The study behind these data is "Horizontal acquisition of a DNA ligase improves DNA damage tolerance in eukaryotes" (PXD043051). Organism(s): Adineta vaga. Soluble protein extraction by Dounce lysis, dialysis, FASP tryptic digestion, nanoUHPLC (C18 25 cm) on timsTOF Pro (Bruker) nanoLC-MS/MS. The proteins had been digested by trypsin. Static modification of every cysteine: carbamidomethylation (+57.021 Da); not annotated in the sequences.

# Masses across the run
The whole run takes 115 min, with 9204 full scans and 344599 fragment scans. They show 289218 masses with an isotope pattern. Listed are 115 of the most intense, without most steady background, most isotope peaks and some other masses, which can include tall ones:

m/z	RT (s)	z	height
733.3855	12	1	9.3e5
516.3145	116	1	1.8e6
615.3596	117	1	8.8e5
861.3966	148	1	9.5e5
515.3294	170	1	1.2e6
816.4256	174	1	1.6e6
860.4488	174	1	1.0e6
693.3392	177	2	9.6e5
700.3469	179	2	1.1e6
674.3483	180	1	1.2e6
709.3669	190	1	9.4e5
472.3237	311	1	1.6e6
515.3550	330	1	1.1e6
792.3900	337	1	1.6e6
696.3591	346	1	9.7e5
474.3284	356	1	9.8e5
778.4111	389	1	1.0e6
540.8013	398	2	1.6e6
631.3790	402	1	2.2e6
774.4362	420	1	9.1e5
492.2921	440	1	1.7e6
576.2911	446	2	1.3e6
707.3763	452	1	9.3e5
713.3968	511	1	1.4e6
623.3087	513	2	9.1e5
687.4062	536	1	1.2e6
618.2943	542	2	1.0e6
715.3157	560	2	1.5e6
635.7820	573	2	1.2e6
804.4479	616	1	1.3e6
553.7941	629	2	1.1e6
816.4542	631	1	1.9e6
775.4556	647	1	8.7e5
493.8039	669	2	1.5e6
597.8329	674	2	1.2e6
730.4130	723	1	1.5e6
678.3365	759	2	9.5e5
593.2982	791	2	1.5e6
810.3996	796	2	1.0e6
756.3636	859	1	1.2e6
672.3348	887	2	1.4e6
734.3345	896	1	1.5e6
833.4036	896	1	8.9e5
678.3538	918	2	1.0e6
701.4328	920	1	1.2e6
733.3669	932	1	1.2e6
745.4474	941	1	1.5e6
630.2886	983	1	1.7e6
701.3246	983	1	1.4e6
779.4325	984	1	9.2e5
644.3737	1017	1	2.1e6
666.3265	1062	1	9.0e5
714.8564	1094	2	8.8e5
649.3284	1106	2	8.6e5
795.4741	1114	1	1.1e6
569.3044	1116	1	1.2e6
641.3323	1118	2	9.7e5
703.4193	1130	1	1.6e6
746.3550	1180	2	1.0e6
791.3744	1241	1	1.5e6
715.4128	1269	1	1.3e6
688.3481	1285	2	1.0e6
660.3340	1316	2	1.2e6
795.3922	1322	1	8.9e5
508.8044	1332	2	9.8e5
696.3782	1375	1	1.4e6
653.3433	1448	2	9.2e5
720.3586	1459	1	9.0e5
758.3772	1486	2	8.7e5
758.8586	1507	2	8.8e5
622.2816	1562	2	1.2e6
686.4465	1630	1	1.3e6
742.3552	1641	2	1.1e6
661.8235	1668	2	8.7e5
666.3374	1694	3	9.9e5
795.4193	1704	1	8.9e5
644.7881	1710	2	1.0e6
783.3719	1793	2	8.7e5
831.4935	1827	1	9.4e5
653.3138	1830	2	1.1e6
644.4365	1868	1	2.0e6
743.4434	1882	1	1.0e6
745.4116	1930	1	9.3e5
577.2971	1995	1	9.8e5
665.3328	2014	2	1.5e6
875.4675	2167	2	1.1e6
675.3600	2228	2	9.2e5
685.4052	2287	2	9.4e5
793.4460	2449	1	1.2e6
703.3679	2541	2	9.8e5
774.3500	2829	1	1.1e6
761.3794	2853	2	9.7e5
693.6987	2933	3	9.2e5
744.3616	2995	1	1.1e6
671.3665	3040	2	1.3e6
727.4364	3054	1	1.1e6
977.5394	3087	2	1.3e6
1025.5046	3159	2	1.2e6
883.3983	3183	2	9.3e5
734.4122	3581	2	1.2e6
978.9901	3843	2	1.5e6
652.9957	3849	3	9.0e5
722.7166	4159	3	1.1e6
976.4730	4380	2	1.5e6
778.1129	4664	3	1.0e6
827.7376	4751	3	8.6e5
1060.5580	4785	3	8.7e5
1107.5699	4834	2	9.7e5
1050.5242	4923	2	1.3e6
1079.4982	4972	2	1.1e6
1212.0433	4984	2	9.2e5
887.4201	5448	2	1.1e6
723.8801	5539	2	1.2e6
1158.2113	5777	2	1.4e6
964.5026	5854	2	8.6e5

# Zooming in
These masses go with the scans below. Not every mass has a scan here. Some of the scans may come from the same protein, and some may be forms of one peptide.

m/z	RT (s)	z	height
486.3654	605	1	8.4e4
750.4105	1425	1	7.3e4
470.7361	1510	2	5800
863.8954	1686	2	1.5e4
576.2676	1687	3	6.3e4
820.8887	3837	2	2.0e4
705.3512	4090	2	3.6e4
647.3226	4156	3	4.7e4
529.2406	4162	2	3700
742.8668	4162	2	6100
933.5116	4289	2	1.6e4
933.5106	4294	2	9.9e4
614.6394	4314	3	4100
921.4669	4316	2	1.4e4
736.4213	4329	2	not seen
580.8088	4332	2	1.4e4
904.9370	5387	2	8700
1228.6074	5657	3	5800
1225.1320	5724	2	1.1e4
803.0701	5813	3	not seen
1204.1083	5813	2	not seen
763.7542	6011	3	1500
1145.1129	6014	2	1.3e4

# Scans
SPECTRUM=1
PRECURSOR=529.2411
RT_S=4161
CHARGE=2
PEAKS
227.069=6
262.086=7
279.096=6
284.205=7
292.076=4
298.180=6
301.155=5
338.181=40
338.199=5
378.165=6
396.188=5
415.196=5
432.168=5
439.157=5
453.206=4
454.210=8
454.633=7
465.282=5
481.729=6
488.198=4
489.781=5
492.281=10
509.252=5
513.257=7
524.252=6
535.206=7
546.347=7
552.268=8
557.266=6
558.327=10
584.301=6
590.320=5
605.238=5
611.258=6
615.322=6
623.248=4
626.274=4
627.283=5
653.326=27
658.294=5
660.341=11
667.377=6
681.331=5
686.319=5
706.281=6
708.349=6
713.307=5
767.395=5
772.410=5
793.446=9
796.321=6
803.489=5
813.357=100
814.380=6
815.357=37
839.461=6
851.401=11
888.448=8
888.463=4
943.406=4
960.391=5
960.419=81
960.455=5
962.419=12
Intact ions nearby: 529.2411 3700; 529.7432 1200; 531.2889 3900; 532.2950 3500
Suggested sequence: PFCTVDYR
Confidence in the match: very high
From: Protein transport protein SEC23 (EDS130_LOCUS9115, A0A813YPM8, Adineta ricciae)
What each peak is: 262.086 -> CT internal, 279.096 -> DY internal, 338.181 -> y(2)+, 378.165 -> VDY internal, 453.206 -> y(3)+, 488.198 -> b(4)-H2O+, 552.268 -> y(4)+, 653.326 -> y(5)+, 796.321 -> y(6)-NH3+, 813.357 -> y(6)+, 943.406 -> y(7)-NH3+, 960.419 -> y(7)+

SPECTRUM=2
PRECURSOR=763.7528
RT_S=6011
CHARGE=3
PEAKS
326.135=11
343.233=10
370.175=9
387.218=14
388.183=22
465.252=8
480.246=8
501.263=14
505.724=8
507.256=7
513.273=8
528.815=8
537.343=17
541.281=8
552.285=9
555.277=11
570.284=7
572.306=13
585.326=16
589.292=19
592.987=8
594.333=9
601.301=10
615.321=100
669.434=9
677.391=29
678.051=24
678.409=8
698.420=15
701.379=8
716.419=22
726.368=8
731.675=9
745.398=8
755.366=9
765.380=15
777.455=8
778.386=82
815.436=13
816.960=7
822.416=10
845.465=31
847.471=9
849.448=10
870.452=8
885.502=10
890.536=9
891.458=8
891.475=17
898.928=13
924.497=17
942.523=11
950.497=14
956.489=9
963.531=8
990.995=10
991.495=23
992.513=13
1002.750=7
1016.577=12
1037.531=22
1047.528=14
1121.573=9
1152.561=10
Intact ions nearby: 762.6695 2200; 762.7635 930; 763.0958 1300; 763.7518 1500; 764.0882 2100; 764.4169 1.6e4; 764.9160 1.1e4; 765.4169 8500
Suggested sequence: STGAALSIAIGLLETLYPNTGAR
Confidence in the match: high
From: Protein transport protein SEC23 (EDS130_LOCUS9115, A0A813YPM8, Adineta ricciae)
What each peak is: 370.175 -> b(5)-H2O+, 388.183 -> b(5)+, 501.263 -> b(6)+, 552.285 -> y(10)-H2O++, 570.284 -> b(7)-H2O+, 615.321 -> y(6)+, 701.379 -> b(8)+, 778.386 -> y(7)+, 885.502 -> b(10)+, 891.475 -> y(8)+, 942.523 -> b(11)+, 992.513 -> y(9)+, 1121.573 -> y(10)+

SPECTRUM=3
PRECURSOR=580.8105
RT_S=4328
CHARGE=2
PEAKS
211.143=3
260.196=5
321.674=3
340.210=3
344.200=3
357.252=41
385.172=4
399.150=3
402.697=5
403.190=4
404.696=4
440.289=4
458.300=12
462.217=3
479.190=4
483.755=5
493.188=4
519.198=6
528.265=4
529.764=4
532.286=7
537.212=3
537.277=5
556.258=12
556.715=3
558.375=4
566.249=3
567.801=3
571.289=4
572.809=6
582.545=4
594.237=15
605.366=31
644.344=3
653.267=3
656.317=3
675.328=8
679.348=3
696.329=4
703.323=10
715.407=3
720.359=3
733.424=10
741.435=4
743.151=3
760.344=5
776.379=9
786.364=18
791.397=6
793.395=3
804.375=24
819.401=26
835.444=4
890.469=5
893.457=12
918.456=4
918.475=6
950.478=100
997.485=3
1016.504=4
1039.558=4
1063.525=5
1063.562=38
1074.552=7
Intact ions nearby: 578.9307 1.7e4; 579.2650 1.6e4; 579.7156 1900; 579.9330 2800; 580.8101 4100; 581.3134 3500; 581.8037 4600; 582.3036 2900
Suggested sequence: PLGCQFTPLK
Confidence in the match: very high
From: Protein transport protein SEC23 (EDS130_LOCUS9115, A0A813YPM8, Adineta ricciae)
What each peak is: 211.143 -> b(2)+, 260.196 -> y(2)+, 357.252 -> y(3)+, 440.289 -> y(4)-H2O+, 458.300 -> y(4)+, 493.188 -> GCQF internal, 532.286 -> y(9)++, 537.212 -> CQFT internal, 556.258 -> b(5)+, 605.366 -> y(5)+, 675.328 -> a(6)+, 703.323 -> b(6)+, 715.407 -> y(6)-H2O+, 733.424 -> y(6)+, 776.379 -> a(7)+, 786.364 -> b(7)-H2O+, 804.375 -> b(7)+, 893.457 -> y(7)+, 950.478 -> y(8)+, 997.485 -> b(9)-NH3+, 1063.562 -> y(9)+

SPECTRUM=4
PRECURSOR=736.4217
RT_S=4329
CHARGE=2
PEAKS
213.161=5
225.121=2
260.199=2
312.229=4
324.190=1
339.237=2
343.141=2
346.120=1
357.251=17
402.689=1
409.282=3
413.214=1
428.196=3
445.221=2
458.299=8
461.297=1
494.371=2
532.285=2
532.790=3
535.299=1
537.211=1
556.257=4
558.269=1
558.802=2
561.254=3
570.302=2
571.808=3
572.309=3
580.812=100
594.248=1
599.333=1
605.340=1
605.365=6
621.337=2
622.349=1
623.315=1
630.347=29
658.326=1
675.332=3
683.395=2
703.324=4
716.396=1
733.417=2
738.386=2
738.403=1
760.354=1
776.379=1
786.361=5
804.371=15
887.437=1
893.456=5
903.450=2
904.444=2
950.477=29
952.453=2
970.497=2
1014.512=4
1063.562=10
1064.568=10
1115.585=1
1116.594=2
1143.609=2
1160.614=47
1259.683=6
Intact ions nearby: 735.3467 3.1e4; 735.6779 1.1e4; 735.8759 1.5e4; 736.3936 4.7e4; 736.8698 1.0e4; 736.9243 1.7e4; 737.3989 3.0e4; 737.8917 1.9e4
Against scan 3, this peptide measures about 311.22 Da heavier. Shared peaks include scan 3's y(3)+, y(4)+, y(5)+, y(6)+, y(7)+, y(8)+, y(9)+ and y(9)++. Shifted by that mass: scan 3's b(7)+ to 1115.585 (b(10)+ here).
Suggested sequence: LVVPLGCQFTPLK
Confidence in the match: very high
From: Protein transport protein SEC23 (EDS130_LOCUS9115, A0A813YPM8, Adineta ricciae)
What each peak is: 213.161 -> b(2)+, 260.199 -> y(2)+, 312.229 -> b(3)+, 339.237 -> y(3)-H2O+, 346.120 -> GCQ internal, 357.251 -> y(3)+, 409.282 -> b(4)+, 428.196 -> PLGC internal, 458.299 -> y(4)+, 532.285 -> y(9)++, 537.211 -> CQFT internal, 556.257 -> PLGCQ internal, 571.808 -> y(10)-H2O++, 572.309 -> y(10)-H2O++ isotope, 580.812 -> y(10)++, 605.365 -> y(5)+, 621.337 -> y(11)-H2O++, 630.347 -> y(11)++, 703.324 -> PLGCQF internal, 716.396 -> y(6)-NH3+, 733.417 -> y(6)+, 893.456 -> y(7)+, 950.477 -> y(8)+, 1063.562 -> y(9)+, 1064.568 -> y(9)+ isotope, 1115.585 -> b(10)+, 1116.594 -> b(10)+ isotope, 1160.614 -> y(10)+, 1259.683 -> y(11)+

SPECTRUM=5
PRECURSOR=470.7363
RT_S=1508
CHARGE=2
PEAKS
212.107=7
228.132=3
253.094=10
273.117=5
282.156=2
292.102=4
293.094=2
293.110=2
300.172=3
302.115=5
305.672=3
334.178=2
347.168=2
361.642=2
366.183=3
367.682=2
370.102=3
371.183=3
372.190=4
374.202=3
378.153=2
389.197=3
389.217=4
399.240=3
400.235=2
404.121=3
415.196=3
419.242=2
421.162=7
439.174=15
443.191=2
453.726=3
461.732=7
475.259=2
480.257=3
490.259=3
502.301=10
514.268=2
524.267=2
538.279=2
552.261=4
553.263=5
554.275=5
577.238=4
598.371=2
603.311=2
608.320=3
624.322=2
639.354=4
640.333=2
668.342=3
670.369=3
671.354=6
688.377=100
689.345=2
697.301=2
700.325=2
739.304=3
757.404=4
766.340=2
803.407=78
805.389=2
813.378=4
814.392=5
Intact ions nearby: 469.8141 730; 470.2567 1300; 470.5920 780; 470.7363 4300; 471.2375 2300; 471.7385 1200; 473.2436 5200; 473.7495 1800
Suggested sequence: HDWIVDR
Confidence in the match: very high
From: Holocytochrome c-type synthase (EDS130_LOCUS31675, A0A815EX39, Adineta ricciae)
What each peak is: 253.094 -> b(2)+, 273.117 -> y(2)-NH3+, 300.172 -> WI internal, 302.115 -> DW internal, 372.190 -> y(3)-NH3+, 389.217 -> y(3)+, 399.240 -> WIV internal, 415.196 -> DWI internal, 421.162 -> b(3)-H2O+, 439.174 -> b(3)+, 461.732 -> prec-H2O++, 502.301 -> y(4)+, 514.268 -> DWIV internal, 524.267 -> a(4)+, 552.261 -> b(4)+, 670.369 -> y(5)-H2O+, 671.354 -> y(5)-NH3+, 688.377 -> y(5)+, 803.407 -> y(6)+

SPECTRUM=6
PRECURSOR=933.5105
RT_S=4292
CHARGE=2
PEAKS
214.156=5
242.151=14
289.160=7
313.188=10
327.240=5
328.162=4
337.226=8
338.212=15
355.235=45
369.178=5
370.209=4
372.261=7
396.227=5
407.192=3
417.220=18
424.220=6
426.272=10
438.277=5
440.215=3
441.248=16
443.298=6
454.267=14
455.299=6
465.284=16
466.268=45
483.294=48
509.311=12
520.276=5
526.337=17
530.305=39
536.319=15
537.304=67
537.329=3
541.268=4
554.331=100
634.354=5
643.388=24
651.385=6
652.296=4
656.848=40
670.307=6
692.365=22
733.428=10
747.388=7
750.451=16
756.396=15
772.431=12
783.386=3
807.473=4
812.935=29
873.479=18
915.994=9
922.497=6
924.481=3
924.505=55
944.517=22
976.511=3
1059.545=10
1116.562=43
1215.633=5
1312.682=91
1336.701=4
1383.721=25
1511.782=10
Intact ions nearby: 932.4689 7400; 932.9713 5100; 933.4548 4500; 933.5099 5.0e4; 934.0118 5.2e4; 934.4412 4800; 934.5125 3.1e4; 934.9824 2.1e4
Suggested sequence: QLLQAPVGDATEILQNR
Confidence in the match: very high
From: a variant or close relative of Protein transport protein SEC23 (EDS130_LOCUS9115, A0A813YPM8, Adineta ricciae)
What each peak is: 214.156 -> a(2)+, 242.151 -> b(2)+, 289.160 -> y(2)+, 313.188 -> LQA internal, 327.240 -> a(3)+, 337.226 -> b(3)-H2O+, 338.212 -> b(3)-NH3+, 355.235 -> b(3)+, 369.178 -> PVGD internal, 396.227 -> QAPV internal, 417.220 -> y(3)+, 426.272 -> LLQA internal, 440.215 -> PVGDA internal, 455.299 -> a(4)+, 465.284 -> b(4)-H2O+, 466.268 -> b(4)-NH3+, 483.294 -> b(4)+, 526.337 -> a(5)+, 530.305 -> y(4)+, 536.319 -> b(5)-H2O+, 537.304 -> b(5)-NH3+, 554.331 -> b(5)+, 634.354 -> b(6)-NH3+, 643.388 -> y(5)+, 651.385 -> b(6)+, 656.848 -> y(12)++, 692.365 -> y(13)++, 733.428 -> b(7)-NH3+, 747.388 -> y(14)-H2O++, 750.451 -> b(7)+, 756.396 -> y(14)++, 772.431 -> y(6)+, 807.473 -> b(8)+, 812.935 -> y(15)++, 873.479 -> y(7)+, 922.497 -> b(9)+, 924.505 -> prec-H2O++, 944.517 -> y(8)+, 976.511 -> b(10)-NH3+, 1059.545 -> y(9)+, 1116.562 -> y(10)+, 1215.633 -> y(11)+, 1312.682 -> y(12)+, 1336.701 -> b(13)+, 1383.721 -> y(13)+, 1511.782 -> y(14)+

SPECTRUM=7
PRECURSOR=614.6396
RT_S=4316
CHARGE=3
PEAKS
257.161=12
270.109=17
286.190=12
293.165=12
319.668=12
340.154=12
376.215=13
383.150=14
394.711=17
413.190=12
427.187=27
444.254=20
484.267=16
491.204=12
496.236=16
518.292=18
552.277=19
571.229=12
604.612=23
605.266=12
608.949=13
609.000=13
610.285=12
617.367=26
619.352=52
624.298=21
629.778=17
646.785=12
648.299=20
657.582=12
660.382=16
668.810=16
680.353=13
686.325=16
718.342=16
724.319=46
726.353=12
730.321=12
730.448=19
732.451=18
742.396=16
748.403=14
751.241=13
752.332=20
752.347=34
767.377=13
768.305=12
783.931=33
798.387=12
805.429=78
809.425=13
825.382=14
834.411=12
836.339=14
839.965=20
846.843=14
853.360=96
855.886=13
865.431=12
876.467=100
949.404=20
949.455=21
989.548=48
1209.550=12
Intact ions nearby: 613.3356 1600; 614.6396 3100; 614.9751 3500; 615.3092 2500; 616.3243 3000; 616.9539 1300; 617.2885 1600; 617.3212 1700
Suggested sequence: MHNINNELAWMEVLK
Confidence in the match: very high
From: Holocytochrome c-type synthase (EDS130_LOCUS31675, A0A815EX39, Adineta ricciae)
What each peak is: 383.150 -> b(3)+, 394.711 -> y(6)-NH3++, 427.187 -> b(7)++, 496.236 -> b(4)+, 610.285 -> b(5)+, 619.352 -> y(5)+, 668.810 -> b(11)-H2O++, 724.319 -> b(6)+, 805.429 -> y(6)+, 836.339 -> b(7)-NH3+, 853.360 -> b(7)+, 876.467 -> y(7)+, 989.548 -> y(8)+

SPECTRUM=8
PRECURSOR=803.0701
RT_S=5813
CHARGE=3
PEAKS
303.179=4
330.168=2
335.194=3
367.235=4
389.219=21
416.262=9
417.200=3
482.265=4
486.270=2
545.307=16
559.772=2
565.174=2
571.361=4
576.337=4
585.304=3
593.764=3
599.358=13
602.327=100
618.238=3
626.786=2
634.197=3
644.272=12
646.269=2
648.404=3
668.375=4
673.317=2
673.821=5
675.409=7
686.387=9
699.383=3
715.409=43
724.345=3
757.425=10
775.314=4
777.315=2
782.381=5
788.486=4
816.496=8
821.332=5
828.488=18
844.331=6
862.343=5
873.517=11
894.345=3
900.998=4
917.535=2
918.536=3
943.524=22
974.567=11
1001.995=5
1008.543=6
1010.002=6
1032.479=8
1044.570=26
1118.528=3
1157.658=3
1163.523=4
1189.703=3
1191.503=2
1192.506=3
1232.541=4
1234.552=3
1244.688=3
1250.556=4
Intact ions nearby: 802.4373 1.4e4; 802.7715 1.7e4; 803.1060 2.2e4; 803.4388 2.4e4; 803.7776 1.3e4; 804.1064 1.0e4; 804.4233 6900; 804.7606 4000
Suggested sequence: FIQPLSACDMSLTDLLGELQR
Confidence in the match: very high
From: a variant or close relative of Protein transport protein SEC23 (EDS130_LOCUS9115, A0A813YPM8, Adineta ricciae)
What each peak is: 303.179 -> y(2)+, 330.168 -> LTD internal, 389.219 -> b(3)+, 416.262 -> y(3)+, 417.200 -> SLTD internal, 486.270 -> b(4)+, 545.307 -> y(4)+, 571.361 -> a(5)+, 585.304 -> y(5)-NH3+, 599.358 -> b(5)+, 602.327 -> y(5)+, 644.272 -> PLSACD internal, 668.375 -> b(6)-H2O+, 686.387 -> b(6)+, 715.409 -> y(6)+, 757.425 -> b(7)+, 828.488 -> y(7)+, 943.524 -> y(8)+, 1010.002 -> y(18)++, 1032.479 -> b(9)+, 1044.570 -> y(9)+, 1157.658 -> y(10)+, 1163.523 -> b(10)+, 1232.541 -> b(11)-H2O+, 1244.688 -> y(11)+, 1250.556 -> b(11)+

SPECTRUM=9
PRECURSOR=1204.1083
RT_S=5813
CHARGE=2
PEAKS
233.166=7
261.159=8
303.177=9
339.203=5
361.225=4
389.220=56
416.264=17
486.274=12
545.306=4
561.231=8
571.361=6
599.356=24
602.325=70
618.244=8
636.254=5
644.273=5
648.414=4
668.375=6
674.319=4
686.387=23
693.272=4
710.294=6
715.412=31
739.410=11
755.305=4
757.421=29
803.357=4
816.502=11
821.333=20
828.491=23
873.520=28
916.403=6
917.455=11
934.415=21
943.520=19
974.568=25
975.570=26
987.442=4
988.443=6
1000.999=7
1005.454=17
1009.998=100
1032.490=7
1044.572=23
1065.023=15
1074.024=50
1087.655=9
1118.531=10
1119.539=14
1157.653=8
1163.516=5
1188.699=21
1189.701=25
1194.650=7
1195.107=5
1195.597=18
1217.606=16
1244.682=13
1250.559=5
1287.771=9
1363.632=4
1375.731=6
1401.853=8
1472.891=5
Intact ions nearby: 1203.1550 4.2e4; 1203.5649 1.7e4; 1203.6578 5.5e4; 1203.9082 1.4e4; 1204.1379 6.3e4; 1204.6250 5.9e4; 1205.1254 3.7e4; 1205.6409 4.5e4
Same neutral mass as scan 8, at another charge and at about the same time. The peaks in common include scan 8's y(5)+, y(6)+, y(7)+, y(8)+, y(9)+, y(10)+, y(11)+ and y(18)++.
Suggested sequence: FIQPLSACDMSLTDLLGELQR
Confidence in the match: very high
From: a variant or close relative of Protein transport protein SEC23 (EDS130_LOCUS9115, A0A813YPM8, Adineta ricciae)
What each peak is: 233.166 -> a(2)+, 261.159 -> b(2)+, 303.177 -> y(2)+, 339.203 -> IQP internal, 361.225 -> a(3)+, 389.220 -> b(3)+, 416.264 -> y(3)+, 486.274 -> b(4)+, 545.306 -> y(4)+, 571.361 -> a(5)+, 599.356 -> b(5)+, 602.325 -> y(5)+, 644.273 -> PLSACD internal, 668.375 -> b(6)-H2O+, 686.387 -> b(6)+, 715.412 -> y(6)+, 739.410 -> b(7)-H2O+, 757.421 -> b(7)+, 828.491 -> y(7)+, 917.455 -> b(8)+, 943.520 -> y(8)+, 1000.999 -> y(18)-H2O++, 1009.998 -> y(18)++, 1032.490 -> b(9)+, 1044.572 -> y(9)+, 1065.023 -> y(19)-H2O++, 1074.024 -> y(19)++, 1157.653 -> y(10)+, 1163.516 -> b(10)+, 1195.107 -> prec-H2O++, 1195.597 -> prec-NH3++, 1244.682 -> y(11)+, 1250.559 -> b(11)+, 1363.632 -> b(12)+, 1375.731 -> y(12)+

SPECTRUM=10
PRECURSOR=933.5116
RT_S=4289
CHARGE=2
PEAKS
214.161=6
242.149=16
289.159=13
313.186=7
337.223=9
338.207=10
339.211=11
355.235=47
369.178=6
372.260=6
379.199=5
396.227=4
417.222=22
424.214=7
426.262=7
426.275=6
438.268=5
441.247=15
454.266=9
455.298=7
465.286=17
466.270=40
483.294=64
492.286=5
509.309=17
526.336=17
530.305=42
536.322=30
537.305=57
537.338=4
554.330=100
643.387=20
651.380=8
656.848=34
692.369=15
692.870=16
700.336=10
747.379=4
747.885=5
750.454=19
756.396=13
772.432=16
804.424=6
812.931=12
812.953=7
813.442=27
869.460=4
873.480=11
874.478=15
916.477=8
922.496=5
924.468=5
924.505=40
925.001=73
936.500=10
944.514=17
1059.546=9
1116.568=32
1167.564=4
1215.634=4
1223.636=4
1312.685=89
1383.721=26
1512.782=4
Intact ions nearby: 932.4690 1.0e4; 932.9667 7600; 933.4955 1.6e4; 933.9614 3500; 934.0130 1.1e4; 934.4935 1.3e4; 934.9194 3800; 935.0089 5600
The same precursor as scan 6 and at about the same time. The peaks in common include that scan's y(10)+, y(11)+, y(12)+, y(12)++, y(13)+, y(13)++, y(14)++ and y(15)++.
Suggested sequence: QLLQAPVGDATEILQNR
Confidence in the match: very high
From: a variant or close relative of Protein transport protein SEC23 (EDS130_LOCUS9115, A0A813YPM8, Adineta ricciae)
What each peak is: 242.149 -> b(2)+, 289.159 -> y(2)+, 313.186 -> LQA internal, 337.223 -> b(3)-H2O+, 338.207 -> b(3)-NH3+, 355.235 -> b(3)+, 369.178 -> PVGD internal, 396.227 -> QAPV internal, 417.222 -> y(3)+, 455.298 -> a(4)+, 465.286 -> b(4)-H2O+, 466.270 -> b(4)-NH3+, 483.294 -> b(4)+, 526.336 -> a(5)+, 530.305 -> y(4)+, 536.322 -> b(5)-H2O+, 537.305 -> b(5)-NH3+, 554.330 -> b(5)+, 643.387 -> y(5)+, 651.380 -> b(6)+, 656.848 -> y(12)++, 692.369 -> y(13)++, 692.870 -> y(13)++ isotope, 747.379 -> y(14)-H2O++, 747.885 -> y(14)-NH3++, 750.454 -> b(7)+, 756.396 -> y(14)++, 772.432 -> y(6)+, 804.424 -> y(15)-NH3++, 812.931 -> y(15)++, 873.480 -> y(7)+, 922.496 -> b(9)+, 924.505 -> prec-H2O++, 925.001 -> prec-NH3++, 944.514 -> y(8)+, 1059.546 -> y(9)+, 1116.568 -> y(10)+, 1215.634 -> y(11)+, 1223.636 -> b(12)+, 1312.685 -> y(12)+, 1383.721 -> y(13)+

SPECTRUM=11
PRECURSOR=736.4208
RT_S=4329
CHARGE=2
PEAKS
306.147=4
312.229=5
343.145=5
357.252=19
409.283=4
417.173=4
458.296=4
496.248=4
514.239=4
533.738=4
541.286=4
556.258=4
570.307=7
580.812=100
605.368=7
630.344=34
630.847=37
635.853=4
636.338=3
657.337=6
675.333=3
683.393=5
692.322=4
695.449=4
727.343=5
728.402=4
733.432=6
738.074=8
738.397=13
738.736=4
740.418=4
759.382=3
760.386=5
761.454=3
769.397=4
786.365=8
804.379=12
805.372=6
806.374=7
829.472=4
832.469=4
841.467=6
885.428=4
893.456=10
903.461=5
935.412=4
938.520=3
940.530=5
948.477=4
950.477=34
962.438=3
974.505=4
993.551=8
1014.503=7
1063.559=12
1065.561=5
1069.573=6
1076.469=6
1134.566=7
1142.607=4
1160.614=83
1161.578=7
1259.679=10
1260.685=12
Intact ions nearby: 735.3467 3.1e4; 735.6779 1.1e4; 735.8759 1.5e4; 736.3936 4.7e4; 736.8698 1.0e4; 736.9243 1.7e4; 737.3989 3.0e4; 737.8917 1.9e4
The same precursor as scan 4 and at about the same time. Shared peaks include that scan's y(6)+, y(7)+, y(8)+, y(9)+, y(10)+, y(10)++, y(11)+ and y(11)++.
Suggested sequence: LVVPLGCQFTPLK
Confidence in the match: very high
From: Protein transport protein SEC23 (EDS130_LOCUS9115, A0A813YPM8, Adineta ricciae)
What each peak is: 312.229 -> b(3)+, 357.252 -> y(3)+, 409.283 -> b(4)+, 458.296 -> y(4)+, 556.258 -> PLGCQ internal, 580.812 -> y(10)++, 605.368 -> y(5)+, 630.344 -> y(11)++, 630.847 -> y(11)++ isotope, 733.432 -> y(6)+, 893.456 -> y(7)+, 950.477 -> y(8)+, 1063.559 -> y(9)+, 1142.607 -> y(10)-H2O+, 1160.614 -> y(10)+, 1259.679 -> y(11)+, 1260.685 -> y(11)+ isotope

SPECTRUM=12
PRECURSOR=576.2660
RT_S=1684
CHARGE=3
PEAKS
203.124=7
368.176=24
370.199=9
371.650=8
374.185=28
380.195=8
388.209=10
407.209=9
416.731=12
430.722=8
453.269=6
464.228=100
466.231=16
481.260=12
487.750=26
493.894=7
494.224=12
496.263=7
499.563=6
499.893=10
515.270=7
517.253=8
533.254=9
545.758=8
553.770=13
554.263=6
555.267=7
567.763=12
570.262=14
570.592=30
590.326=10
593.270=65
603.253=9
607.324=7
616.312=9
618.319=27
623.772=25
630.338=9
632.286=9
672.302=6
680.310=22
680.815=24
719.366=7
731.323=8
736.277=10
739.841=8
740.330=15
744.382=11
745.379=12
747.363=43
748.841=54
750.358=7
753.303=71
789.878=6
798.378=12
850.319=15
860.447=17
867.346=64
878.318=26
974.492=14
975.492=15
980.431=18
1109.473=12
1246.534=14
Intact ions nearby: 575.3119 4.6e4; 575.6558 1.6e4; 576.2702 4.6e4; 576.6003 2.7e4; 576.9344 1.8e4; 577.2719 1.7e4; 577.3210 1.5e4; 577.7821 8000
Suggested sequence: MVHIHELNCEGMTR
Confidence in the match: very high
From: Protein transport protein SEC23 (EDS130_LOCUS9115, A0A813YPM8, Adineta ricciae)
What each peak is: 203.124 -> a(2)+, 368.176 -> b(3)+, 374.185 -> b(6)++, 380.195 -> IHE internal, 388.209 -> HIH internal, 407.209 -> y(3)+, 464.228 -> y(4)+, 481.260 -> b(4)+, 487.750 -> b(8)++, 499.563 -> y(12)+++, 499.893 -> y(12)+++ isotope, 517.253 -> HIHE internal, 567.763 -> b(9)++, 570.262 -> prec-H2O+++, 570.592 -> prec-NH3+++, 590.326 -> a(5)+, 593.270 -> y(5)+, 618.319 -> b(5)+, 623.772 -> y(10)++, 632.286 -> b(10)++, 680.310 -> y(11)++, 680.815 -> y(11)++ isotope, 719.366 -> a(6)+, 736.277 -> y(6)-NH3+, 739.841 -> y(12)-H2O++, 740.330 -> y(12)-NH3++, 747.363 -> b(6)+, 748.841 -> y(12)++, 753.303 -> y(6)+, 798.378 -> y(13)++, 850.319 -> y(7)-NH3+, 860.447 -> b(7)+, 867.346 -> y(7)+, 974.492 -> b(8)+, 975.492 -> b(8)+ isotope, 980.431 -> y(8)+, 1109.473 -> y(9)+, 1246.534 -> y(10)+

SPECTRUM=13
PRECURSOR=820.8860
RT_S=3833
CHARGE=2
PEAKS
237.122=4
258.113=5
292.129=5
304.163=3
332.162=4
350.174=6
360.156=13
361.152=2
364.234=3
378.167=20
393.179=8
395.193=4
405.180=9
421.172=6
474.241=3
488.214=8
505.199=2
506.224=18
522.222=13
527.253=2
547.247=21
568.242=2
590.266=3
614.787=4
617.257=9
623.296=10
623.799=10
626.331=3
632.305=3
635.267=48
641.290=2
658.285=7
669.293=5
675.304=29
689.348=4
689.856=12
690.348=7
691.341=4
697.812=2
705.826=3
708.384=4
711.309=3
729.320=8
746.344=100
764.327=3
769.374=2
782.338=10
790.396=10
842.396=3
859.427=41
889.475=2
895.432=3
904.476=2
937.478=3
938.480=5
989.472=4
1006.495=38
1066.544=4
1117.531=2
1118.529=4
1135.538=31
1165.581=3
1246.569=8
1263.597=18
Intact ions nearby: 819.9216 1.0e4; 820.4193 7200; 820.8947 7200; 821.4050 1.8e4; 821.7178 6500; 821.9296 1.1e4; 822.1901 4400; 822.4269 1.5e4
Suggested sequence: [+42.0106]-ATYQEFIAQNEER
Confidence in the match: very high
From: Protein transport protein SEC23 (EDS130_LOCUS9115, A0A813YPM8, Adineta ricciae)
What each peak is: 292.129 -> YQ internal, 304.163 -> y(2)+, 350.174 -> a(3)+, 360.156 -> b(3)-H2O+, 378.167 -> b(3)+, 393.179 -> TYQ internal, 405.180 -> QEF internal, 421.172 -> YQE internal, 488.214 -> b(4)-H2O+, 506.224 -> b(4)+, 522.222 -> TYQE internal, 547.247 -> y(4)+, 568.242 -> YQEF internal, 617.257 -> b(5)-H2O+, 623.296 -> y(10)-H2O++, 623.799 -> y(10)-H2O++ isotope, 632.305 -> y(10)++, 635.267 -> b(5)+, 658.285 -> y(5)-NH3+, 675.304 -> y(5)+, 729.320 -> y(6)-NH3+, 746.344 -> y(6)+, 764.327 -> b(6)-H2O+, 782.338 -> b(6)+, 842.396 -> y(7)-NH3+, 859.427 -> y(7)+, 989.472 -> y(8)-NH3+, 1006.495 -> y(8)+, 1117.531 -> y(9)-H2O+, 1135.538 -> y(9)+, 1246.569 -> y(10)-NH3+, 1263.597 -> y(10)+

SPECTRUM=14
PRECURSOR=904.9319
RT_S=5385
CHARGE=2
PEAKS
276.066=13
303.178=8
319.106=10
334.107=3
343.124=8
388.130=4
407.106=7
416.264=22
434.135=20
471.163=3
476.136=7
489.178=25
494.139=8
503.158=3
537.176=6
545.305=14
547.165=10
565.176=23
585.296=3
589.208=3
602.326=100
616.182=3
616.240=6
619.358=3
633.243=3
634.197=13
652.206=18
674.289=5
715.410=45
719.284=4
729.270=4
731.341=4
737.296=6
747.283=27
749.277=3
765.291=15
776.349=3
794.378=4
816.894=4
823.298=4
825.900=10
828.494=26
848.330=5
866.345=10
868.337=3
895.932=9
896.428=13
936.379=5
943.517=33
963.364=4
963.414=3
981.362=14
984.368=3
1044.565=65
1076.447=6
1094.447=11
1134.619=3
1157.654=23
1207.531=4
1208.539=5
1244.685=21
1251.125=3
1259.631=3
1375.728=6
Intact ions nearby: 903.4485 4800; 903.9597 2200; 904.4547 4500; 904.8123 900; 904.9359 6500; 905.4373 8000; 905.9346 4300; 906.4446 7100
Compared with scan 8, this peptide measures about 598.34 Da lighter. Shared peaks include scan 8's y(4)+, y(5)+, y(6)+, y(7)+, y(8)+, y(9)+, y(10)+ and y(11)+. Shifted by that mass: scan 8's b(9)+ to 434.135 (b(4)+ here), b(10)+ to 565.176 (b(5)+ here), b(11)+ to 652.206 (b(6)+ here).
Suggested sequence: SACDMSLTDLLGELQR
Confidence in the match: very high
From: a variant or close relative of Protein transport protein SEC23 (EDS130_LOCUS9115, A0A813YPM8, Adineta ricciae)
What each peak is: 276.066 -> CD internal, 303.178 -> y(2)+, 319.106 -> b(3)+, 334.107 -> DMS internal, 407.106 -> CDM internal, 416.264 -> y(3)+, 434.135 -> b(4)+, 494.139 -> CDMS internal, 537.176 -> a(5)+, 545.305 -> y(4)+, 547.165 -> b(5)-H2O+, 565.176 -> b(5)+, 585.296 -> y(5)-NH3+, 602.326 -> y(5)+, 634.197 -> b(6)-H2O+, 652.206 -> b(6)+, 715.410 -> y(6)+, 737.296 -> a(7)+, 747.283 -> b(7)-H2O+, 765.291 -> b(7)+, 816.894 -> y(14)-H2O++, 825.900 -> y(14)++, 828.494 -> y(7)+, 848.330 -> b(8)-H2O+, 866.345 -> b(8)+, 895.932 -> prec-H2O++, 896.428 -> prec-H2O++ isotope, 943.517 -> y(8)+, 963.364 -> b(9)-H2O+, 981.362 -> b(9)+, 1044.565 -> y(9)+, 1076.447 -> b(10)-H2O+, 1094.447 -> b(10)+, 1157.654 -> y(10)+, 1207.531 -> b(11)+, 1208.539 -> b(11)+ isotope, 1244.685 -> y(11)+, 1375.728 -> y(12)+

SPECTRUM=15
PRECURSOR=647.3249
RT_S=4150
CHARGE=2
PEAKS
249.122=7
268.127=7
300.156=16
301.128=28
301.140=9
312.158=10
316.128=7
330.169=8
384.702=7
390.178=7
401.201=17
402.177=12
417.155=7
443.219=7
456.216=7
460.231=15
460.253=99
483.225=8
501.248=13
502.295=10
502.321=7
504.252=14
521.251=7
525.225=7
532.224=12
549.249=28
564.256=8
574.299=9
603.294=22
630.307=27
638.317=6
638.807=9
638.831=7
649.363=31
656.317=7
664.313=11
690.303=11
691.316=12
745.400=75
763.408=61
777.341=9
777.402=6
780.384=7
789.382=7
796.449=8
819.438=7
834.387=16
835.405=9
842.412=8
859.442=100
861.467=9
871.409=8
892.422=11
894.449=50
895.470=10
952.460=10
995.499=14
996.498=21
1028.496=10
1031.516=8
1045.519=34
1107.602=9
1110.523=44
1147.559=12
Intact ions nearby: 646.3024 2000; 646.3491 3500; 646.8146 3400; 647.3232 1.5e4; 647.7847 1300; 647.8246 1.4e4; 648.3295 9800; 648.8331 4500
Suggested sequence: FTWNVWPSTR
Confidence in the match: moderate
From: Protein transport protein SEC23 (EDS130_LOCUS9115, A0A813YPM8, Adineta ricciae), if the peptide is right
What each peak is: 249.122 -> b(2)+, 402.177 -> TWN internal, 443.219 -> y(4)-NH3+, 460.253 -> y(4)+, 501.248 -> TWNV internal, 521.251 -> a(4)+, 532.224 -> b(4)-NH3+, 549.249 -> b(4)+, 630.307 -> b(5)-H2O+, 638.317 -> prec-H2O++, 638.807 -> prec-NH3++, 745.400 -> y(6)+, 834.387 -> b(6)+, 842.412 -> y(7)-NH3+, 859.442 -> y(7)+, 1028.496 -> y(8)-NH3+, 1045.519 -> y(8)+
Looks chimeric with: ALDTMNFDVLR (2+, m/z 647.83): 300.156 -> b(3)+, 401.201 -> b(4)+, 502.295 -> y(4)+, 649.363 -> y(5)+, 763.408 -> y(6)+, 894.449 -> y(7)+, 995.499 -> y(8)+, 1110.523 -> y(9)+

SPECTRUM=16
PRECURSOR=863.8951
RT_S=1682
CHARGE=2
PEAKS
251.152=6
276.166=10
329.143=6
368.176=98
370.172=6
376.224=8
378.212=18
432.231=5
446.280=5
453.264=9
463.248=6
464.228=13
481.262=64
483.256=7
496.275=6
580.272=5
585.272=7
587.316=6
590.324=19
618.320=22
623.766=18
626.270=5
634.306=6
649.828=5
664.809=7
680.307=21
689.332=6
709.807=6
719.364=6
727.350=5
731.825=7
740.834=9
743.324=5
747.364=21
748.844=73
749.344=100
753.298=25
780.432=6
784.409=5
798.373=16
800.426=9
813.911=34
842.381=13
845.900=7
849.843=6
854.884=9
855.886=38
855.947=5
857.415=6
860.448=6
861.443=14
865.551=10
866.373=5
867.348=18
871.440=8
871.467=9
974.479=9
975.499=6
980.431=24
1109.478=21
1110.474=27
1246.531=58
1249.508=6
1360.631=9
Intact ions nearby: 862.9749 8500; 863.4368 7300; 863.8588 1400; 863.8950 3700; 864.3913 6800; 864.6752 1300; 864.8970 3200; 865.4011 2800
The same neutral mass as scan 12, in a different charge state and at about the same time. Recurring here: that scan's y(7)+, y(8)+, y(9)+, y(10)+, y(10)++, y(11)++, y(12)++ and y(13)++.
Suggested sequence: MVHIHELNCEGMTR
Confidence in the match: very high
From: Protein transport protein SEC23 (EDS130_LOCUS9115, A0A813YPM8, Adineta ricciae)
What each peak is: 251.152 -> HI internal, 276.166 -> y(2)+, 368.176 -> b(3)+, 453.264 -> a(4)+, 463.248 -> b(4)-H2O+, 464.228 -> y(4)+, 481.262 -> b(4)+, 590.324 -> a(5)+, 618.320 -> b(5)+, 623.766 -> y(10)++, 680.307 -> y(11)++, 719.364 -> a(6)+, 747.364 -> b(6)+, 748.844 -> y(12)++, 749.344 -> y(12)++ isotope, 753.298 -> y(6)+, 798.373 -> y(13)++, 854.884 -> prec-H2O++, 860.448 -> b(7)+, 867.348 -> y(7)+, 974.479 -> b(8)+, 980.431 -> y(8)+, 1109.478 -> y(9)+, 1110.474 -> y(9)+ isotope, 1246.531 -> y(10)+

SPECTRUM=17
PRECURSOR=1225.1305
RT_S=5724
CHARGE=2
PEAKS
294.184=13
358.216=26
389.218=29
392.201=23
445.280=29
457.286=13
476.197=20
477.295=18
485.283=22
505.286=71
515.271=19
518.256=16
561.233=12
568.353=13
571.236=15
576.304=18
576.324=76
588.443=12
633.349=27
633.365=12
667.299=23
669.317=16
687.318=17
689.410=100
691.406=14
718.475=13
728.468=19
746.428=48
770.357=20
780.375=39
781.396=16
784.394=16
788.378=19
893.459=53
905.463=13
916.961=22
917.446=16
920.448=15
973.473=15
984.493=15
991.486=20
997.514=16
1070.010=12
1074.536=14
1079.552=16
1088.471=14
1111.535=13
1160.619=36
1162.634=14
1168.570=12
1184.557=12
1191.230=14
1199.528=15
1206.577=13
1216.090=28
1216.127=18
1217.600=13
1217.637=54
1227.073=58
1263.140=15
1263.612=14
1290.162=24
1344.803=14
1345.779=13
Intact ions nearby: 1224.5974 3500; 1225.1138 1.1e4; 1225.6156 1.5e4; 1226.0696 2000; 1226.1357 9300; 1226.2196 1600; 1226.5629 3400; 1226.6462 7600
Suggested sequence: IMLFIAGPCTQGPGIIIDEEFK
Confidence in the match: very high
From: Protein transport protein SEC23 (EDS130_LOCUS9115, A0A813YPM8, Adineta ricciae)
What each peak is: 294.184 -> y(2)+, 358.216 -> b(3)+, 389.218 -> FIAG internal, 392.201 -> MLF internal, 445.280 -> LFIA internal, 505.286 -> b(4)+, 667.299 -> y(5)+, 689.410 -> b(6)+, 746.428 -> b(7)+, 780.375 -> y(6)+, 893.459 -> y(7)+, 1160.619 -> y(10)+, 1168.570 -> y(21)++, 1216.127 -> prec-H2O++, 1217.637 -> y(11)+

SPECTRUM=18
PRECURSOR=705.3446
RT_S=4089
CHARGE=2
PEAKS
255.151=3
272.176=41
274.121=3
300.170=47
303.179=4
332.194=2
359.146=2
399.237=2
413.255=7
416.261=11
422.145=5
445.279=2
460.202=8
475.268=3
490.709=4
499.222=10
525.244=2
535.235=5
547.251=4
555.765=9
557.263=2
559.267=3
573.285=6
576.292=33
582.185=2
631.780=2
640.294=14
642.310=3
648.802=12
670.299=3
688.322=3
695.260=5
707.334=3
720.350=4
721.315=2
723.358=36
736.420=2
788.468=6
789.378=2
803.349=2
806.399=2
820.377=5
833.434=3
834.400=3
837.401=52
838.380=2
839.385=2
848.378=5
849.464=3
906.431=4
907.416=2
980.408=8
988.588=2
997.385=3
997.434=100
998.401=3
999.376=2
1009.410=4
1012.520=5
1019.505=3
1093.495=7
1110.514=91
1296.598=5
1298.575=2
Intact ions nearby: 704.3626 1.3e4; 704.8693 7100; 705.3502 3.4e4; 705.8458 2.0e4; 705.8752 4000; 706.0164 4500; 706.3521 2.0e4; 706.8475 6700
Suggested sequence: IWICNFCLQR
Confidence in the match: moderate
Lower-ranked matches: LWICNFCLQR [very low]
From: Protein transport protein SEC23 (EDS130_LOCUS9115, A0A813YPM8, Adineta ricciae)
What each peak is for the leading candidate: 272.176 -> a(2)+, 274.121 -> IC internal, 300.170 -> b(2)+, 303.179 -> y(2)+, 399.237 -> y(3)-NH3+, 413.255 -> b(3)+, 416.261 -> y(3)+, 460.202 -> WIC internal, 490.709 -> y(7)-NH3++, 499.222 -> y(7)++, 535.235 -> ICNF internal, 547.251 -> y(8)-NH3++, 555.765 -> y(8)++, 559.267 -> y(4)-NH3+, 573.285 -> b(4)+, 576.292 -> y(4)+, 640.294 -> y(9)-NH3++, 648.802 -> y(9)++, 670.299 -> b(5)-NH3+, 723.358 -> y(5)+, 806.399 -> a(6)+, 820.377 -> y(6)-NH3+, 834.400 -> b(6)+, 837.401 -> y(6)+, 980.408 -> y(7)-NH3+, 997.434 -> y(7)+, 1093.495 -> y(8)-NH3+, 1110.514 -> y(8)+, 1296.598 -> y(9)+

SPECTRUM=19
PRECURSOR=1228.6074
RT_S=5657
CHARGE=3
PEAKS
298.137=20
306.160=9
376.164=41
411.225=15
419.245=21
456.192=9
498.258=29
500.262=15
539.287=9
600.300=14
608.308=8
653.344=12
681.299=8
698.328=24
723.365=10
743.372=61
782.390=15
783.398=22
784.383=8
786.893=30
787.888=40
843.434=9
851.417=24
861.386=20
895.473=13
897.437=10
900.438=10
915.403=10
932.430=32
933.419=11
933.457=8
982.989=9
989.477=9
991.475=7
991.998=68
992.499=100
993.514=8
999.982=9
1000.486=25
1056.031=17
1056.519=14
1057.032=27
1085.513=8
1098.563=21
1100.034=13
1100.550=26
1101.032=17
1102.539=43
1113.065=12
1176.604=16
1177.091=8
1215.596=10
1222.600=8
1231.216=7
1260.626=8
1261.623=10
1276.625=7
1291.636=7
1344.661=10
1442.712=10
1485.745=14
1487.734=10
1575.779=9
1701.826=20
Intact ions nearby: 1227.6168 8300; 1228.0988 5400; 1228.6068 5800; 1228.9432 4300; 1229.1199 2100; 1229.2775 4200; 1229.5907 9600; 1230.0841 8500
Suggested sequence: NNFPPQYAGITEQLQPAELSPQYTTIEYTLTR
Confidence in the match: high
From: a variant or close relative of Protein transport protein SEC23 (EDS130_LOCUS9115, A0A813YPM8, Adineta ricciae)
What each peak is: 298.137 -> PAE internal, 376.164 -> b(3)+, 456.192 -> b(4)-NH3+, 653.344 -> y(5)+, 681.299 -> b(6)-NH3+, 698.328 -> b(6)+, 743.372 -> y(12)++, 782.390 -> y(6)+, 786.893 -> y(13)++, 843.434 -> y(14)++, 861.386 -> b(7)+, 895.473 -> y(7)+, 915.403 -> b(8)-NH3+, 932.430 -> b(8)+, 982.989 -> y(17)-H2O++, 991.998 -> y(17)++, 992.499 -> y(17)++ isotope, 1056.031 -> y(18)++, 1085.513 -> b(10)-NH3+, 1102.539 -> b(10)+, 1176.604 -> y(20)++, 1222.600 -> prec-H2O+++, 1260.626 -> y(10)+, 1261.623 -> y(10)+ isotope, 1291.636 -> y(22)++, 1485.745 -> y(12)+, 1701.826 -> b(15)+

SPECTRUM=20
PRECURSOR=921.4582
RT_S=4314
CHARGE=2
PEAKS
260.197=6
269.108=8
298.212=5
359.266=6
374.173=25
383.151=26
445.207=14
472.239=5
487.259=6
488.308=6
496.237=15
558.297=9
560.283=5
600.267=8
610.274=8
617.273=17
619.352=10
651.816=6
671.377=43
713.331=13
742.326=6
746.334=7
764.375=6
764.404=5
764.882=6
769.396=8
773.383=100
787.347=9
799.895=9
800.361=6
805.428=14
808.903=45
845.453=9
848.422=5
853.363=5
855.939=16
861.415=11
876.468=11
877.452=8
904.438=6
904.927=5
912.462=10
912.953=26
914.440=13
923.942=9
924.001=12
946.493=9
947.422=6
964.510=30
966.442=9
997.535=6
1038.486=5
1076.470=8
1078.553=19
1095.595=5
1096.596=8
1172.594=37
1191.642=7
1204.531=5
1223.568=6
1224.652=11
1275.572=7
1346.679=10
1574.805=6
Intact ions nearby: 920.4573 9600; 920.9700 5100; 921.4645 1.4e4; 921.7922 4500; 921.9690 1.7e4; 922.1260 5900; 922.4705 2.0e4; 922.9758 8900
Same neutral mass as scan 7, at another charge and at about the same time. Shared peaks include scan 7's b(3)+, b(4)+, b(5)+, b(7)+, y(5)+, y(6)+ and y(7)+.
Suggested sequence: MHNINNELAWMEVLK
Confidence in the match: very high
From: Holocytochrome c-type synthase (EDS130_LOCUS31675, A0A815EX39, Adineta ricciae)
What each peak is: 260.197 -> y(2)+, 269.108 -> b(2)+, 359.266 -> y(3)+, 383.151 -> b(3)+, 488.308 -> y(4)+, 496.237 -> b(4)+, 610.274 -> b(5)+, 619.352 -> y(5)+, 742.326 -> b(12)++, 805.428 -> y(6)+, 853.363 -> b(7)+, 855.939 -> y(14)++, 876.468 -> y(7)+, 912.462 -> prec-H2O++, 912.953 -> prec-NH3++, 966.442 -> b(8)+, 1223.568 -> b(10)+, 1346.679 -> y(11)+

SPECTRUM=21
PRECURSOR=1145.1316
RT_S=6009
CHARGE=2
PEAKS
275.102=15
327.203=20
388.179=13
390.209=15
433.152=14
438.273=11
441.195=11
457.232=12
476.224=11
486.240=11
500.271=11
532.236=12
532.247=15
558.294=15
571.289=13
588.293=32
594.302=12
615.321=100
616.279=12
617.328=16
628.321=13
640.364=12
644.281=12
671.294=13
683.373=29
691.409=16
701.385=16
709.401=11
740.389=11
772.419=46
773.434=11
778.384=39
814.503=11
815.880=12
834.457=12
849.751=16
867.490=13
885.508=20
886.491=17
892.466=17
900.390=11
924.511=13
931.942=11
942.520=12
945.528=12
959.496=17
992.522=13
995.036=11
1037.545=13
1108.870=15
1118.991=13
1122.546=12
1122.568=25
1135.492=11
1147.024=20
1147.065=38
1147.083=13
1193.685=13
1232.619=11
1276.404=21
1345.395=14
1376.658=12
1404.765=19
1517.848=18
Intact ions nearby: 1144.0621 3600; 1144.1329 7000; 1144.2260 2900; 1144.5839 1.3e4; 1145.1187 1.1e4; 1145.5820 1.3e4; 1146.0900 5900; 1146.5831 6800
Same neutral mass as scan 2, at another charge and at about the same time. Shared peaks include that scan's b(5)+, b(8)+, b(10)+, b(11)+, y(6)+, y(7)+ and y(9)+.
Suggested sequence: STGAALSIAIGLLETLYPNTGAR
Confidence in the match: high
From: Protein transport protein SEC23 (EDS130_LOCUS9115, A0A813YPM8, Adineta ricciae)
What each peak is: 388.179 -> b(5)+, 588.293 -> b(7)+, 615.321 -> y(6)+, 683.373 -> b(8)-H2O+, 701.385 -> b(8)+, 772.419 -> b(9)+, 778.384 -> y(7)+, 867.490 -> b(10)-H2O+, 885.508 -> b(10)+, 886.491 -> y(17)-NH3++, 924.511 -> b(11)-H2O+, 942.520 -> b(11)+, 992.522 -> y(9)+, 1404.765 -> y(13)+, 1517.848 -> y(14)+

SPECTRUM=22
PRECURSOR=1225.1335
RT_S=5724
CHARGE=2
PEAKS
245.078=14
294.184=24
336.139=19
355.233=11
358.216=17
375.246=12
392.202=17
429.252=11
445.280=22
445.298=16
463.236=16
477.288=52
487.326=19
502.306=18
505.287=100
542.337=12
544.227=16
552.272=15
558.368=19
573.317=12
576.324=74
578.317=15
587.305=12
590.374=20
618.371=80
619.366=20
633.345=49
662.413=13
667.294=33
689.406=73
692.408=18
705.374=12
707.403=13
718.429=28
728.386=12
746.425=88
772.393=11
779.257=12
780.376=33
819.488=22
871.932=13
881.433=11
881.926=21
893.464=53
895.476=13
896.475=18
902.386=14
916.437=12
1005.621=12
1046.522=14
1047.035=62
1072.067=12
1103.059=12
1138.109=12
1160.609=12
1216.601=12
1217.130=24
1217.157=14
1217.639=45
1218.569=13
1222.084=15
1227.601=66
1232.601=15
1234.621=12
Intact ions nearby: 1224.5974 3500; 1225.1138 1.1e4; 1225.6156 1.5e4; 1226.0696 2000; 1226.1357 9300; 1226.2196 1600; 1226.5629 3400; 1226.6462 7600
Same precursor as scan 17 and at about the same time. Shared peaks include scan 17's b(6)+, b(7)+, y(2)+, y(5)+, y(6)+, y(7)+, y(10)+ and y(11)+.
Suggested sequence: IMLFIAGPCTQGPGIIIDEEFK
Confidence in the match: very high
From: Protein transport protein SEC23 (EDS130_LOCUS9115, A0A813YPM8, Adineta ricciae)
What each peak is: 245.078 -> DE internal, 294.184 -> y(2)+, 358.216 -> b(3)+, 392.202 -> MLF internal, 445.280 -> LFIA internal, 477.288 -> a(4)+, 505.287 -> b(4)+, 552.272 -> y(4)+, 590.374 -> a(5)+, 618.371 -> b(5)+, 667.294 -> y(5)+, 689.406 -> b(6)+, 718.429 -> a(7)+, 746.425 -> b(7)+, 780.376 -> y(6)+, 871.932 -> y(16)-H2O++, 893.464 -> y(7)+, 916.437 -> y(17)++, 1046.522 -> y(19)++, 1103.059 -> y(20)++, 1160.609 -> y(10)+, 1216.601 -> prec-NH3++, 1217.639 -> y(11)+, 1232.601 -> b(11)+

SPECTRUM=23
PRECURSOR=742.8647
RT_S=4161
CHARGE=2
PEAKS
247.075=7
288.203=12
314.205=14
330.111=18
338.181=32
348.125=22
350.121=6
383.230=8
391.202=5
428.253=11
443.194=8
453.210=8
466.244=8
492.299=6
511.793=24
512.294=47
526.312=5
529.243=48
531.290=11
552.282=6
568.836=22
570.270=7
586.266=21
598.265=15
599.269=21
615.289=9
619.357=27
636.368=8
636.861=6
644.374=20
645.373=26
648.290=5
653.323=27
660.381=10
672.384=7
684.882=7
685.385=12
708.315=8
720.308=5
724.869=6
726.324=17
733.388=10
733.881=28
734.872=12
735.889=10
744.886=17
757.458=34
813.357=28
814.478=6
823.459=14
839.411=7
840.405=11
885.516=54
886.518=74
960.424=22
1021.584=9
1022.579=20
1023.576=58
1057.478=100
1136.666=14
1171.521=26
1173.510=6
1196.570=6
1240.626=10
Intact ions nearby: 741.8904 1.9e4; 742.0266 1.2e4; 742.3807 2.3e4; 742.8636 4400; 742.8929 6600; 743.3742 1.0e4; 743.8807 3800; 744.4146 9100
Against scan 1, the neutral mass is about 427.25 Da heavier. The peaks in common include that scan's y(2)+, y(3)+, y(4)+, y(5)+, y(6)+ and y(7)+.
Suggested sequence: SILNPFCTVDYR
Confidence in the match: very high
From: Protein transport protein SEC23 (EDS130_LOCUS9115, A0A813YPM8, Adineta ricciae)
What each peak is: 314.205 -> b(3)+, 338.181 -> y(2)+, 428.253 -> b(4)+, 453.210 -> y(3)+, 529.243 -> y(8)++, 552.282 -> y(4)+, 586.266 -> y(9)++, 653.323 -> y(5)+, 813.357 -> y(6)+, 960.424 -> y(7)+, 1057.478 -> y(8)+, 1171.521 -> y(9)+
Looks chimeric with: DMTIHQILNEIR (2+, m/z 741.89): 247.075 -> b(2)+, 288.203 -> y(2)+, 348.125 -> b(3)+, 531.290 -> y(4)+, 598.265 -> b(5)+, 644.374 -> y(5)+, 726.324 -> b(6)+, 757.458 -> y(6)+, 839.411 -> b(7)+, 885.516 -> y(7)+, 1022.579 -> y(8)+

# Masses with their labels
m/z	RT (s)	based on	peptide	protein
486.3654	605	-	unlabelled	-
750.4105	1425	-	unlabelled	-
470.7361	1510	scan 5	HDWIVDR	Holocytochrome c-type synthase (A0A815EX39)
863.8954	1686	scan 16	MVHIHELNCEGMTR	Protein transport protein SEC23 (A0A813YPM8)
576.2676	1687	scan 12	MVHIHELNCEGMTR	Protein transport protein SEC23 (A0A813YPM8)
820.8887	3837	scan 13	[+42.0106]-ATYQEFIAQNEER	Protein transport protein SEC23 (A0A813YPM8)
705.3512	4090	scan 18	IWICNFCLQR (I or L uncertain)	Protein transport protein SEC23 (A0A813YPM8)
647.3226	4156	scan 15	FTWNVWPSTR (uncertain)	Protein transport protein SEC23 (A0A813YPM8), if the peptide is right
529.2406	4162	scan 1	PFCTVDYR	Protein transport protein SEC23 (A0A813YPM8)
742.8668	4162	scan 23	SILNPFCTVDYR	Protein transport protein SEC23 (A0A813YPM8)
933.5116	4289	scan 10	QLLQAPVGDATEILQNR	a variant or close relative of Protein transport protein SEC23 (A0A813YPM8)
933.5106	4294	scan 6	QLLQAPVGDATEILQNR	a variant or close relative of Protein transport protein SEC23 (A0A813YPM8)
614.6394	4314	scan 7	MHNINNELAWMEVLK	Holocytochrome c-type synthase (A0A815EX39)
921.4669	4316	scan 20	MHNINNELAWMEVLK	Holocytochrome c-type synthase (A0A815EX39)
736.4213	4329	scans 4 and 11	LVVPLGCQFTPLK	Protein transport protein SEC23 (A0A813YPM8)
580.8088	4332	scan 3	PLGCQFTPLK	Protein transport protein SEC23 (A0A813YPM8)
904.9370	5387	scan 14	SACDMSLTDLLGELQR	a variant or close relative of Protein transport protein SEC23 (A0A813YPM8)
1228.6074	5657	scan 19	NNFPPQYAGITEQLQPAELSPQYTTIEYTLTR	a variant or close relative of Protein transport protein SEC23 (A0A813YPM8)
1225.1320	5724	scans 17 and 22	IMLFIAGPCTQGPGIIIDEEFK	Protein transport protein SEC23 (A0A813YPM8)
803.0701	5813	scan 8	FIQPLSACDMSLTDLLGELQR	a variant or close relative of Protein transport protein SEC23 (A0A813YPM8)
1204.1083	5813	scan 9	FIQPLSACDMSLTDLLGELQR	a variant or close relative of Protein transport protein SEC23 (A0A813YPM8)
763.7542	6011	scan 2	STGAALSIAIGLLETLYPNTGAR	Protein transport protein SEC23 (A0A813YPM8)
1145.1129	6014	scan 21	STGAALSIAIGLLETLYPNTGAR	Protein transport protein SEC23 (A0A813YPM8)

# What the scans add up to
- Scans 1, 2, 3, 4, 6, 8, 9, 10, 11, 12, 13, 14, 16, 17, 18, 19, 21, 22 and 23: 13 peptides of Protein transport protein SEC23 (EDS130_LOCUS9115, A0A813YPM8, Adineta ricciae) or of its close relatives. Scan 15 may belong here too.
- Scans 5, 7 and 20: 2 peptides of Holocytochrome c-type synthase (EDS130_LOCUS31675, A0A815EX39, Adineta ricciae). These scans cover residues 144-158 and 201-207 of its 292 residues.